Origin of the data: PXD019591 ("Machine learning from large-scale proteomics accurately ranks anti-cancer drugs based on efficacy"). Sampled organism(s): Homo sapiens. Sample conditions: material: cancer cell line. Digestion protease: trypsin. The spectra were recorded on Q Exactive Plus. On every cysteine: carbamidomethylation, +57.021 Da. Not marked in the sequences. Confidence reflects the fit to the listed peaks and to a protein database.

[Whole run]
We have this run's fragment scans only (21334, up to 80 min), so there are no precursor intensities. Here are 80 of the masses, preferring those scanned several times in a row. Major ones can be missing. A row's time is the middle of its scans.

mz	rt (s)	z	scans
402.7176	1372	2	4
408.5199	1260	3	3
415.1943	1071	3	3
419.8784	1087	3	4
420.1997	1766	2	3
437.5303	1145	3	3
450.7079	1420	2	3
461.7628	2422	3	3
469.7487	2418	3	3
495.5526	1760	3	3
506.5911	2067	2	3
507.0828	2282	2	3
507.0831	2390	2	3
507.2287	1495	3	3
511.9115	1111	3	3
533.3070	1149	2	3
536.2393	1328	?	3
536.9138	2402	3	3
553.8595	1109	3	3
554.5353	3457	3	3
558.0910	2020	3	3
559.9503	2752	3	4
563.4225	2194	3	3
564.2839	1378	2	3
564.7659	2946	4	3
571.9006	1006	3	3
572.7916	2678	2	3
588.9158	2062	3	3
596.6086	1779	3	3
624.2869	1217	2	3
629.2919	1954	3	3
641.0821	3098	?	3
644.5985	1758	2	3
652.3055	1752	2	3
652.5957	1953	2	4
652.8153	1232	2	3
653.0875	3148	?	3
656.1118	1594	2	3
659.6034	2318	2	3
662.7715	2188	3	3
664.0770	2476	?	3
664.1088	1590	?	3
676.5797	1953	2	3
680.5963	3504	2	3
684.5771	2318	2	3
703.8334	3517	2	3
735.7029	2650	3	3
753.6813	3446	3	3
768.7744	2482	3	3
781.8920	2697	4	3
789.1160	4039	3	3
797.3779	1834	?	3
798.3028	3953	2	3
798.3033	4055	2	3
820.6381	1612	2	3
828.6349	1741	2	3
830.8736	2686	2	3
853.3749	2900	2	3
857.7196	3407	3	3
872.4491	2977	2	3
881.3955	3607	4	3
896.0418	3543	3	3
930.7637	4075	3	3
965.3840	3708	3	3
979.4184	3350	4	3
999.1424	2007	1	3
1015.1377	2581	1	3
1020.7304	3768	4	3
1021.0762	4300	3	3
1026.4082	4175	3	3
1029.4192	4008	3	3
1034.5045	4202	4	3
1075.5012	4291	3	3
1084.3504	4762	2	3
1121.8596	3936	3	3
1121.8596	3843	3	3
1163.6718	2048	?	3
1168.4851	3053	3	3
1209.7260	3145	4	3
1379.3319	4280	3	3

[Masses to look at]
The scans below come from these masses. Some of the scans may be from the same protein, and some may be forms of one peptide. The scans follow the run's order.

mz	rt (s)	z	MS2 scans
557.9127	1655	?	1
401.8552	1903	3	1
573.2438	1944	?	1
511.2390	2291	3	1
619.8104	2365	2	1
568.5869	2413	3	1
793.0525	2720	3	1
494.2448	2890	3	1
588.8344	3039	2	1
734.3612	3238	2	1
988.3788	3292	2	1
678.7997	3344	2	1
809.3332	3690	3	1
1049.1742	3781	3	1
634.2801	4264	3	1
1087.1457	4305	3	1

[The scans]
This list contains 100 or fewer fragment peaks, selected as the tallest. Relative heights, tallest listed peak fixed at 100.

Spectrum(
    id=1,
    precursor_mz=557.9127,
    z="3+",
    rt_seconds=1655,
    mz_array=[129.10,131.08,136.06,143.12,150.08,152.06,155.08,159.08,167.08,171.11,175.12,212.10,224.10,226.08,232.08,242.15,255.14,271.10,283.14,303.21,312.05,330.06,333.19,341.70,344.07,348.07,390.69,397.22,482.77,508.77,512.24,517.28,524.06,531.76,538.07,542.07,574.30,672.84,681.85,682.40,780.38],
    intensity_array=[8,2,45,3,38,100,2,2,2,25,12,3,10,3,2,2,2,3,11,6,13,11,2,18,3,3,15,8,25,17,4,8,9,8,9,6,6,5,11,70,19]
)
Assignment: LGASNS(+79.97)PGQPNS(+79.97)VKR (70%); LGAS(+79.97)NSPGQPNS(+79.97)VKR (20%)
From: RNA-binding protein 25 (RBM25, P49756)
Annotation (best match): 143.12: a2 | 171.11: b2 | 175.12: y1 | 242.15: b3 | 283.14: internal-PGQ | 303.21: y2 | 341.70: y6-H3PO4 2+ | 390.69: y6 2+ | 482.77: y9-H3PO4 2+ | 512.24: b6-H3PO4 | 531.76: y9 2+ | 682.40: y6-H3PO4 | 780.38: y6

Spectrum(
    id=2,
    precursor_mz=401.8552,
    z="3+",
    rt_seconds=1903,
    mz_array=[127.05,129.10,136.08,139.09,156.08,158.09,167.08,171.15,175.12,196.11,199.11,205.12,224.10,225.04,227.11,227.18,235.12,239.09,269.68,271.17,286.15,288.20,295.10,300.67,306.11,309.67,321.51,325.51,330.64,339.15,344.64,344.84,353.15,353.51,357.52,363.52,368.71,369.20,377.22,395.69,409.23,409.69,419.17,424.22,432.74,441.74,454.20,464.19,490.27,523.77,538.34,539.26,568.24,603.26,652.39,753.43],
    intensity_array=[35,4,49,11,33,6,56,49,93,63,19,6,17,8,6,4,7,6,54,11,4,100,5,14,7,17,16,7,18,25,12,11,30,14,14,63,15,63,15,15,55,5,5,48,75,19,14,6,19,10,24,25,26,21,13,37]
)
Assignment: GS(+79.97)PETNHLIR (99%)
From: Cell division cycle-associated protein 2 (CDCA2, Q69YH5)
Annotation: 127.05: b2-H3PO4 | 158.09: y1-NH3 | 175.12: y1 | 224.10: b3-H3PO4 | 227.18: internal-LI | 269.68: y4 2+ | 271.17: y2-NH3 | 288.20: y2 | 353.15: b4-H3PO4 | 368.71: y6-NH3 2+ | 369.20: precursor-H3PO4 3+ | 377.22: y6 2+ | 409.69: b8-H3PO4 2+ | 432.74: y7-H2O 2+ | 441.74: y7 2+ | 454.20: b5-H3PO4 | 490.27: y8 2+ | 538.34: y4 | 568.24: b6-H3PO4 | 652.39: y5 | 753.43: y6

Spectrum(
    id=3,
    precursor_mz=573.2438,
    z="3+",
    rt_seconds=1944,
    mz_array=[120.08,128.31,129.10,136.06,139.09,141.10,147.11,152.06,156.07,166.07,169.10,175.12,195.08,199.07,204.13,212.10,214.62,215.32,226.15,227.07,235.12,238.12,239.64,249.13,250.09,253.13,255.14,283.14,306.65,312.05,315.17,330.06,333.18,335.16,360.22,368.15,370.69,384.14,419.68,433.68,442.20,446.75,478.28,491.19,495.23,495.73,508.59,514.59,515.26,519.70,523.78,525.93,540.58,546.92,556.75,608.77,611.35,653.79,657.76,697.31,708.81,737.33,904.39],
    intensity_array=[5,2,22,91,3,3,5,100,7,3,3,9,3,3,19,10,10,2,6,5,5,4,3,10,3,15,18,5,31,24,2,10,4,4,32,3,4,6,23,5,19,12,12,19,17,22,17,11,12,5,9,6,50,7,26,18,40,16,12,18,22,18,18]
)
Assignment: RRDS(+79.97)DGVDGFEAEGK (99%)
From: Zinc finger RNA-binding protein (ZFR, Q96KR1)
Annotation: 120.08: F immonium | 129.10: y1-H2O | 147.11: y1 | 204.13: y2 | 214.62: b3 2+ | 249.13: b4-H3PO4 2+ | 306.65: b5-H3PO4 2+ | 315.17: y3-H2O | 333.18: y3 | 335.16: b6-H3PO4 2+ | 384.14: b6 2+ | 433.68: b7 2+ | 442.20: b8-H3PO4 2+ | 491.19: b8 2+ | 495.73: y10-H2O 2+ | 519.70: b9 2+ | 540.58: precursor-H3PO4 3+ | 608.77: b11-H3PO4 2+ | 657.76: b11 2+ | 708.81: b13-H3PO4 2+ | 737.33: y7

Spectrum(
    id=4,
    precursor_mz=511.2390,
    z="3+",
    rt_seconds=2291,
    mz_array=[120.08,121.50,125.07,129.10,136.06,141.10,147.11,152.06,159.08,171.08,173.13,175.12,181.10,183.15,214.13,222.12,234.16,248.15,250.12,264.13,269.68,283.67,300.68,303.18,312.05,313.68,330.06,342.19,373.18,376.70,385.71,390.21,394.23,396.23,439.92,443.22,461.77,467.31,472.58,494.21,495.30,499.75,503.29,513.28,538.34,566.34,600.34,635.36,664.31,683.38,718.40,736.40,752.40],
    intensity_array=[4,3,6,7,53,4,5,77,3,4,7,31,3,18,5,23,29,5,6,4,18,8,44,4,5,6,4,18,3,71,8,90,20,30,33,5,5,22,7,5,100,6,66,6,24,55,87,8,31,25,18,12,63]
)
Assignment: GRLS(+79.97)VAST(+79.97)PISQR (98%)
From: Nucleolar and spindle-associated protein 1 (NUSAP1, Q9BXS6)
Annotation: 159.08: internal-AS | 175.12: y1 | 214.13: b2 | 248.15: b5-H3PO4 2+ | 283.67: b6-H3PO4 2+ | 300.68: y5 2+ | 303.18: y2 | 342.19: y6-H3PO4 2+ | 373.18: y3-NH3 | 385.71: y7-H3PO4 2+ | 390.21: y3 | 396.23: b4-H3PO4 | 494.21: b4 | 495.30: b5-H3PO4 | 503.29: y4 | 566.34: b6-H3PO4 | 600.34: y5 | 664.31: b6 | 683.38: y6-H3PO4

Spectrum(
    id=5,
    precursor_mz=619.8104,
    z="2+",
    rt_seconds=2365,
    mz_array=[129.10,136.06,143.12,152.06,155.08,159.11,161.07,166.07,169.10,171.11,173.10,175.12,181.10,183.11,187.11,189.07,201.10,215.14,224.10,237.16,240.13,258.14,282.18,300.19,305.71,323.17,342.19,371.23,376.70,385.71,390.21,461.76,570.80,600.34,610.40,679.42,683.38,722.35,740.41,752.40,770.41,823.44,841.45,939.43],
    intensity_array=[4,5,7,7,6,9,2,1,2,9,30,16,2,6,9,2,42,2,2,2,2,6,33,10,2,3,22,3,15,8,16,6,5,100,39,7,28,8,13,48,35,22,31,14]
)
Relative to scan 4, this peptide measures about 293.09 Da lighter. The peaks in common include scan 4's y1, y3 and y5. Moved by the same mass: that scan's b6 to 371.23 (b4 here).
Assignment: LSVAST(+79.97)PISQR (99%)
From: Nucleolar and spindle-associated protein 1 (NUSAP1, Q9BXS6)
Annotation: 143.12: internal-VA-CO | 159.11: internal-SV-CO | 169.10: internal-SV-H2O | 171.11: internal-VA | 175.12: y1 | 183.11: b2-H2O | 187.11: internal-SV | 240.13: internal-SVA-H2O | 258.14: internal-SVA | 282.18: b3-H2O | 300.19: b3 | 342.19: y6-H3PO4 2+ | 371.23: b4 | 385.71: y7-H3PO4 2+ | 390.21: y3 | 600.34: y5 | 683.38: y6-H3PO4 | 770.41: y7-H3PO4 | 841.45: y8-H3PO4 | 939.43: y8

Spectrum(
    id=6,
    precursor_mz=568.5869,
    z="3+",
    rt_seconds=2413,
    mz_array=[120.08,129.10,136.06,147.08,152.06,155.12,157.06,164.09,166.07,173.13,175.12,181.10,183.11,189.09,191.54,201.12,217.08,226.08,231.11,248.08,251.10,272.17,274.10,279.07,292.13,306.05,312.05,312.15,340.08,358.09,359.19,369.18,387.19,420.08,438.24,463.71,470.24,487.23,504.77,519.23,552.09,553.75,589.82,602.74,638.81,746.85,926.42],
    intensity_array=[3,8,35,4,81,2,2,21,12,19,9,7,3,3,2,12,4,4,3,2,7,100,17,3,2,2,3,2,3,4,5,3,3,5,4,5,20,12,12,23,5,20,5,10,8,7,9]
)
Assignment: ISEGLPT(+79.97)PTKM(+15.99)T(+79.97)PR (90%); ISEGLPT(+79.97)PT(+79.97)KM(+15.99)TPR (5%)
From: Retinoblastoma-associated protein (RB1, P06400)
Annotation (best match): 173.13: a2 | 175.12: y1 | 183.11: b2-H2O | 201.12: b2 | 272.17: y2 | 274.10: internal-SEG | 312.15: b3-H2O | 359.19: a4 | 369.18: b4-H2O | 387.19: b4 | 463.71: y7 2+ | 553.75: y9-H3PO4 2+ | 602.74: y9 2+ | 638.81: y11-H3PO4 2+ | 746.85: y13-H3PO4 2+ | 926.42: y7

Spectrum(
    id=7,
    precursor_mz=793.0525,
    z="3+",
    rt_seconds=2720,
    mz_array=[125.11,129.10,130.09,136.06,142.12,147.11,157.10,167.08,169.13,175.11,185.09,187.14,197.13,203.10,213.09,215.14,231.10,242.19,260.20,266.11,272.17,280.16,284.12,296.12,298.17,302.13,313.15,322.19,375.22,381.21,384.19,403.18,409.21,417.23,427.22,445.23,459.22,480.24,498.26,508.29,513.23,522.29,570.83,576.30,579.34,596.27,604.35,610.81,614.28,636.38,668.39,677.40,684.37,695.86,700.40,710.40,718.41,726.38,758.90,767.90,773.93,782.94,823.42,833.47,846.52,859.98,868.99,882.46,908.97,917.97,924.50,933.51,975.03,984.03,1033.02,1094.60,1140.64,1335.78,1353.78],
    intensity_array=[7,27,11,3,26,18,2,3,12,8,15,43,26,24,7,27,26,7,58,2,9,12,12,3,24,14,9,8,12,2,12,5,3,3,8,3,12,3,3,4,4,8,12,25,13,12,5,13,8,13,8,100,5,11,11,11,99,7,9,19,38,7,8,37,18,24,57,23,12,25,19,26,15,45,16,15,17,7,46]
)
Assignment: LTTEATQT(+79.97)PVS(+79.97)NKKPVFDLK (98%)
From: Nucleolar and spindle-associated protein 1 (NUSAP1, Q9BXS6)
Annotation: 129.10: y1-H2O | 130.09: y1-NH3 | 147.11: y1 | 175.11: internal-TT-CO | 185.09: internal-TT-H2O | 187.14: a2 | 197.13: b2-H2O | 203.10: internal-TT | 213.09: internal-TE-H2O | 215.14: b2 | 231.10: internal-TE | 242.19: y2-H2O | 260.20: y2 | 284.12: internal-TEA-H2O | 298.17: b3-H2O | 302.13: internal-TEA | 375.22: y3 | 403.18: internal-TTEA | 417.23: a4 | 427.22: b4-H2O | 445.23: b4 | 459.22: internal-PVFD | 498.26: b5-H2O | 522.29: y4 | 579.34: y10-H3PO4 2+ | 677.40: y12-H3PO4 2+ | 700.40: y6-H2O | 718.41: y6 | 726.38: y12 2+ | 767.90: y13-H3PO4 2+ | 882.46: y15-H3PO4 2+ | 917.97: y16-H3PO4 2+ | 1033.02: y18-H3PO4 2+ | 1353.78: y12-H3PO4

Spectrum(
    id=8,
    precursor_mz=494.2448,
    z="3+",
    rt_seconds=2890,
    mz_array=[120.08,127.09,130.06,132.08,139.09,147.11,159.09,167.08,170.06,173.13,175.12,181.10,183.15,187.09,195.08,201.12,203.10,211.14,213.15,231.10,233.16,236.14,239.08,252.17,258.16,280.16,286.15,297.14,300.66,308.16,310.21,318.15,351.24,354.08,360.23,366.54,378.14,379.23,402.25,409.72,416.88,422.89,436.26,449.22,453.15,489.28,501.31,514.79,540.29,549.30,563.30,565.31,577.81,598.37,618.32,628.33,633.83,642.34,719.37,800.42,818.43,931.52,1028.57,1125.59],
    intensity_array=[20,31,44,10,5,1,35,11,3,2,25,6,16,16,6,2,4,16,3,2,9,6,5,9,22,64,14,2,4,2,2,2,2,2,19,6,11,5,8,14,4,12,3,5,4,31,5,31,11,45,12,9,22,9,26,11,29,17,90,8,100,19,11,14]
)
Assignment: VWS(+79.97)PLVTEEGKR (99%)
From: PDZ and LIM domain protein 1 (PDLIM1, O00151)
Annotation: 159.09: W immonium | 173.13: internal-VT-CO | 175.12: y1 | 183.15: internal-PL-CO | 201.12: internal-VT | 203.10: internal-TE-CO | 211.14: internal-PL | 231.10: internal-TE | 236.14: y4-H2O 2+ | 258.16: a2 | 286.15: b2 | 300.66: y5-H2O 2+ | 310.21: internal-PLV | 354.08: internal-WS(+79.97) | 360.23: y3 | 378.14: internal-S(+79.97)PL | 409.72: y7 2+ | 453.15: b3 | 489.28: y4 | 514.79: y9 2+ | 549.30: y10-H3PO4 2+ | 565.31: b5-H3PO4 | 618.32: y5 | 642.34: y11-H3PO4 2+ | 719.37: y6 | 800.42: y7-H2O | 818.43: y7 | 931.52: y8 | 1028.57: y9

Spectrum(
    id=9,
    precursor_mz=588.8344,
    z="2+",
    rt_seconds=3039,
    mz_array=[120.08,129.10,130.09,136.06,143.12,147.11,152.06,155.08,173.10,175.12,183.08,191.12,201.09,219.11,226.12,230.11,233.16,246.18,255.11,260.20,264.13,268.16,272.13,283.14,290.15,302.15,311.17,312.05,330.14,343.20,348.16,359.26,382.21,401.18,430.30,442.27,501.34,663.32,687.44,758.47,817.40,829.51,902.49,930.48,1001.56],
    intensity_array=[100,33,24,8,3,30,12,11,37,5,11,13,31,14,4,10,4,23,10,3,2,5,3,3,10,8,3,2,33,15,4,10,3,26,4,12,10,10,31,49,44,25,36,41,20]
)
Assignment: EAFAAVSAAIVK (99%)
From: Acetyl-CoA acetyltransferase, cytosolic (ACAT2, Q9BWD1)
Annotation: 120.08: F immonium | 129.10: y1-H2O | 130.09: y1-NH3 | 147.11: y1 | 183.08: b2-H2O | 191.12: internal-AF-CO | 201.09: b2 | 219.11: internal-AF | 230.11: internal-SAA | 246.18: y2 | 290.15: internal-AFA | 330.14: b3-H2O | 343.20: internal-SAAI | 348.16: b3 | 359.26: y3 | 401.18: b4-H2O | 430.30: y4 | 501.34: y5 | 687.44: y7 | 758.47: y8 | 829.51: y9

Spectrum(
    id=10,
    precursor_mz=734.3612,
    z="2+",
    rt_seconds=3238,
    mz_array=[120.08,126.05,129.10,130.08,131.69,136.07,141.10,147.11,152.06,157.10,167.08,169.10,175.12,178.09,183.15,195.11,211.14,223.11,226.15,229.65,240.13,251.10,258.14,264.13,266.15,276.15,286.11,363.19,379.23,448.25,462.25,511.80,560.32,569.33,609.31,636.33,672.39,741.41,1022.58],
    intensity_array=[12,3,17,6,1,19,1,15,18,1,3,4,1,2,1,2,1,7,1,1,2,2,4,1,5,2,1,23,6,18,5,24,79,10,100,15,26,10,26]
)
Assignment: unknown

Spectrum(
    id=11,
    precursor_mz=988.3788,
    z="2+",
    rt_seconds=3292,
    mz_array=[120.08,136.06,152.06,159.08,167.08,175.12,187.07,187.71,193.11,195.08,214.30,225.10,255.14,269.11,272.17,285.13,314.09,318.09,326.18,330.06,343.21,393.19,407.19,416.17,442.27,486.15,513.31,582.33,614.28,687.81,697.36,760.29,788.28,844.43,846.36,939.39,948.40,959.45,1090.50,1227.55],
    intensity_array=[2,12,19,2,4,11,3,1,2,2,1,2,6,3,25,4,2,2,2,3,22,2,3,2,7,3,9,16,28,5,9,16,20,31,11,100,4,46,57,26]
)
Assignment: GESDDFHMDFDS(+79.97)AVAPR (99%)
From: DNA topoisomerase 2-alpha (TOP2A, P11388)
Annotation: 120.08: F immonium | 159.08: a2 | 175.12: y1 | 187.07: b2 | 255.14: y2-NH3 | 269.11: internal-HM | 272.17: y2 | 285.13: internal-FH | 318.09: internal-SDD | 326.18: y3-NH3 | 343.21: y3 | 416.17: internal-FHM | 442.27: y4 | 486.15: b5-H2O | 513.31: y5 | 582.33: y6-H3PO4 | 614.28: y11-H3PO4 2+ | 687.81: y12-H3PO4 2+ | 697.36: y7-H3PO4 | 760.29: a7 | 788.28: b7 | 844.43: y8-H3PO4 | 846.36: y15-H3PO4 2+ | 939.39: precursor-H3PO4 2+ | 959.45: y9-H3PO4 | 1090.50: y10-H3PO4 | 1227.55: y11-H3PO4

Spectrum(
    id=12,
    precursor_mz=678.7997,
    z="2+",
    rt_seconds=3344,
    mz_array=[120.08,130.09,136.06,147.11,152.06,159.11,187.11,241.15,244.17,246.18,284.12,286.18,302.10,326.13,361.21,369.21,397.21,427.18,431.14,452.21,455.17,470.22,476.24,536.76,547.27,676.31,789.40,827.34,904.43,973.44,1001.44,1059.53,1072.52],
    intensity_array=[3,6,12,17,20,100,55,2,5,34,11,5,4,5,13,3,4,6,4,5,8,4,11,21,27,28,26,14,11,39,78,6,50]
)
Assignment: SVVS(+79.97)DLEADDVK (99%)
From: DNA topoisomerase 2-alpha (TOP2A, P11388)
Annotation: 130.09: y1-NH3 | 147.11: y1 | 159.11: a2 | 187.11: b2 | 246.18: y2 | 286.18: b3 | 302.10: internal-ADD | 361.21: y3 | 431.14: internal-EADD | 470.22: b5-H3PO4 | 476.24: y4 | 536.76: y10-H3PO4 2+ | 547.27: y5 | 676.31: y6 | 789.40: y7 | 904.43: y8 | 973.44: y9-H3PO4 | 1072.52: y10-H3PO4

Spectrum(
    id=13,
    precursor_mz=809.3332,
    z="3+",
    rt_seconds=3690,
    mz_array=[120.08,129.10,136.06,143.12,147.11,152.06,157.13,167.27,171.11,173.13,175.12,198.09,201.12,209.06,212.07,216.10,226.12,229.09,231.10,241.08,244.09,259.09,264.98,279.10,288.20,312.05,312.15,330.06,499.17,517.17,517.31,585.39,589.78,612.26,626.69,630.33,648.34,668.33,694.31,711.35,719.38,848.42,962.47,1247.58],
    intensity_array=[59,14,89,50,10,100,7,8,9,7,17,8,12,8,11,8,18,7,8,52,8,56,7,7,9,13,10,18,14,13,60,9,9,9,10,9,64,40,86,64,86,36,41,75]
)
Assignment: EEEELSSQMSS(+79.97)FNEAMTQIR (40%); EEEELSSQMS(+79.97)SFNEAMTQIR (40%); EEEELSS(+79.97)QMSSFNEAMTQIR (10%); EEEELS(+79.97)SQMSSFNEAMTQIR (10%)
From: Kinesin-like protein KIF2C (KIF2C, Q99661)
Annotation (best match): 120.08: F immonium | 173.13: internal-LS-CO | 175.12: y1 | 198.09: internal-SQ-H2O | 201.12: internal-LS | 216.10: internal-SQ | 231.10: a2 | 241.08: b2-H2O | 244.09: internal-NE | 259.09: b2 | 288.20: y2 | 499.17: b4-H2O | 517.17: b4 | 517.31: y4 | 589.78: y10-H3PO4 2+ | 612.26: b5-H2O | 630.33: y5-H2O | 648.34: y5 | 719.38: y6 | 848.42: y7 | 962.47: y8

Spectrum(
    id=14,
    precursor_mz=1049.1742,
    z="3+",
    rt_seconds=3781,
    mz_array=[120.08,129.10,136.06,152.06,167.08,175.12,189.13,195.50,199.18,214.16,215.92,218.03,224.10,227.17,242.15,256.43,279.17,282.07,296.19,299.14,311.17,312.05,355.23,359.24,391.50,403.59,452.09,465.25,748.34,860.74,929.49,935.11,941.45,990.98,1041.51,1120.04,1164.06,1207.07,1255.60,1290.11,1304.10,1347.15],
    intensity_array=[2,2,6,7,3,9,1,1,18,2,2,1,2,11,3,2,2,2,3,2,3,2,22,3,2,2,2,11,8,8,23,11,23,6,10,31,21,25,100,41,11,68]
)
Assignment: LLQIS(+79.97)PSSGTTVTSVVGFSCDGMRPEAIR (80%); LLQISPS(+79.97)SGTTVTSVVGFSCDGMRPEAIR (10%)
From: Mitogen-activated protein kinase kinase kinase kinase 4 (MAP4K4, O95819)
Annotation (best match): 120.08: F immonium | 175.12: y1 | 199.18: a2 | 214.16: internal-LQ-CO | 227.17: b2 | 242.15: internal-LQ | 355.23: b3 | 359.24: y3 | 465.25: y8 2+ | 748.34: y13 2+ | 929.49: y8 | 941.45: y17 2+ | 990.98: y18 2+ | 1041.51: y19 2+ | 1164.06: y22 2+ | 1347.15: y26-H3PO4 2+

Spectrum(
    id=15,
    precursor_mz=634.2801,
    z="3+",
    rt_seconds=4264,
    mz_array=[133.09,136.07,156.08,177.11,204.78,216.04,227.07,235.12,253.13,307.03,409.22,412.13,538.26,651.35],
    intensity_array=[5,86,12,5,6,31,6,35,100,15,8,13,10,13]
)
Assignment: NS(+79.97)FNNPAYYVLEGVPH (45%); NSFNNPAY(+79.97)YVLEGVPH (25%); NSFNNPAYY(+79.97)VLEGVPH (20%)
From: Phosphatidylinositol 3,4,5-trisphosphate 5-phosphatase 2 (INPPL1, O15357)
Annotation (best match): 156.08: y1 | 235.12: y2-H2O | 253.13: y2 | 409.22: y4 | 538.26: y5 | 651.35: y6

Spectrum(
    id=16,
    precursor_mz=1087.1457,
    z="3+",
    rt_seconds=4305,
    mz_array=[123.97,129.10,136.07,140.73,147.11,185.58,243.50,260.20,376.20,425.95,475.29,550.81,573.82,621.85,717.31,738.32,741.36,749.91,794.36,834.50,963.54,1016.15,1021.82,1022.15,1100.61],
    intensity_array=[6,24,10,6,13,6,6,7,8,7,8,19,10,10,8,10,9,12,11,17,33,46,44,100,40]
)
Assignment: MLS(+79.97)RDSSQEYTDS(+79.97)TGIDLHEFLVNTLK (5%); MLS(+79.97)RDSS(+79.97)QEYTDSTGIDLHEFLVNTLK (5%); MLSRDS(+79.97)SQEYTDS(+79.97)TGIDLHEFLVNTLK (5%); MLS(+79.97)RDS(+79.97)SQEYTDSTGIDLHEFLVNTLK (5%)
From: R3H domain-containing protein 2 (R3HDM2, Q9Y2K5) (or a close relative), if the peptide is right
Annotation (best match): 129.10: y1-H2O | 136.07: Y immonium | 147.11: y1 | 260.20: y2 | 475.29: y4 | 550.81: y9 2+ | 749.91: y13 2+ | 834.50: y7 | 963.54: y8 | 1100.61: y9

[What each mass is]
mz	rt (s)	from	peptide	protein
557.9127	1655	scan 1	LGASNS(+79.97)PGQPNS(+79.97)VKR (site uncertain)	RBM25
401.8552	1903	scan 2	GS(+79.97)PETNHLIR	CDCA2
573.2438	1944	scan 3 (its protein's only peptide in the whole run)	RRDS(+79.97)DGVDGFEAEGK	ZFR (rests on one peptide)
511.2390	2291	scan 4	GRLS(+79.97)VAST(+79.97)PISQR	NUSAP1
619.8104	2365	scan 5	LSVAST(+79.97)PISQR	NUSAP1
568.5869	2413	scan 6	ISEGLPT(+79.97)PTKM(+15.99)T(+79.97)PR (site uncertain)	RB1
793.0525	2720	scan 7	LTTEATQT(+79.97)PVS(+79.97)NKKPVFDLK	NUSAP1
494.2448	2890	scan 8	VWS(+79.97)PLVTEEGKR	PDLIM1
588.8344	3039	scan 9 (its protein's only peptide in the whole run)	EAFAAVSAAIVK	ACAT2 (rests on one peptide)
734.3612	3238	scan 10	unknown	-
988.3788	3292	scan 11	GESDDFHMDFDS(+79.97)AVAPR	TOP2A
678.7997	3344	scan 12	SVVS(+79.97)DLEADDVK	TOP2A
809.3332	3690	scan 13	EEEELSSQMSS(+79.97)FNEAMTQIR (site uncertain)	KIF2C
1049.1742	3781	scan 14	LLQIS(+79.97)PSSGTTVTSVVGFSCDGMRPEAIR (site uncertain)	MAP4K4
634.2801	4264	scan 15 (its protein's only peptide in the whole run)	NS(+79.97)FNNPAYYVLEGVPH (site uncertain)	INPPL1 (rests on one peptide)
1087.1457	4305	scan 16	MLS(+79.97)RDSSQEYTDS(+79.97)TGIDLHEFLVNTLK (only a guess)	R3HDM2 (or a close relative), if the peptide is right

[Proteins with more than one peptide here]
- Scans 4, 5 and 7: 3 peptides of Nucleolar and spindle-associated protein 1 (NUSAP1, Q9BXS6). These scans cover residues 237-249 and 342-361 of its 441 residues.
- Scans 11 and 12: 2 peptides of DNA topoisomerase 2-alpha (TOP2A, P11388). These scans cover residues 1374-1385 and 1493-1509 of its 1531 residues.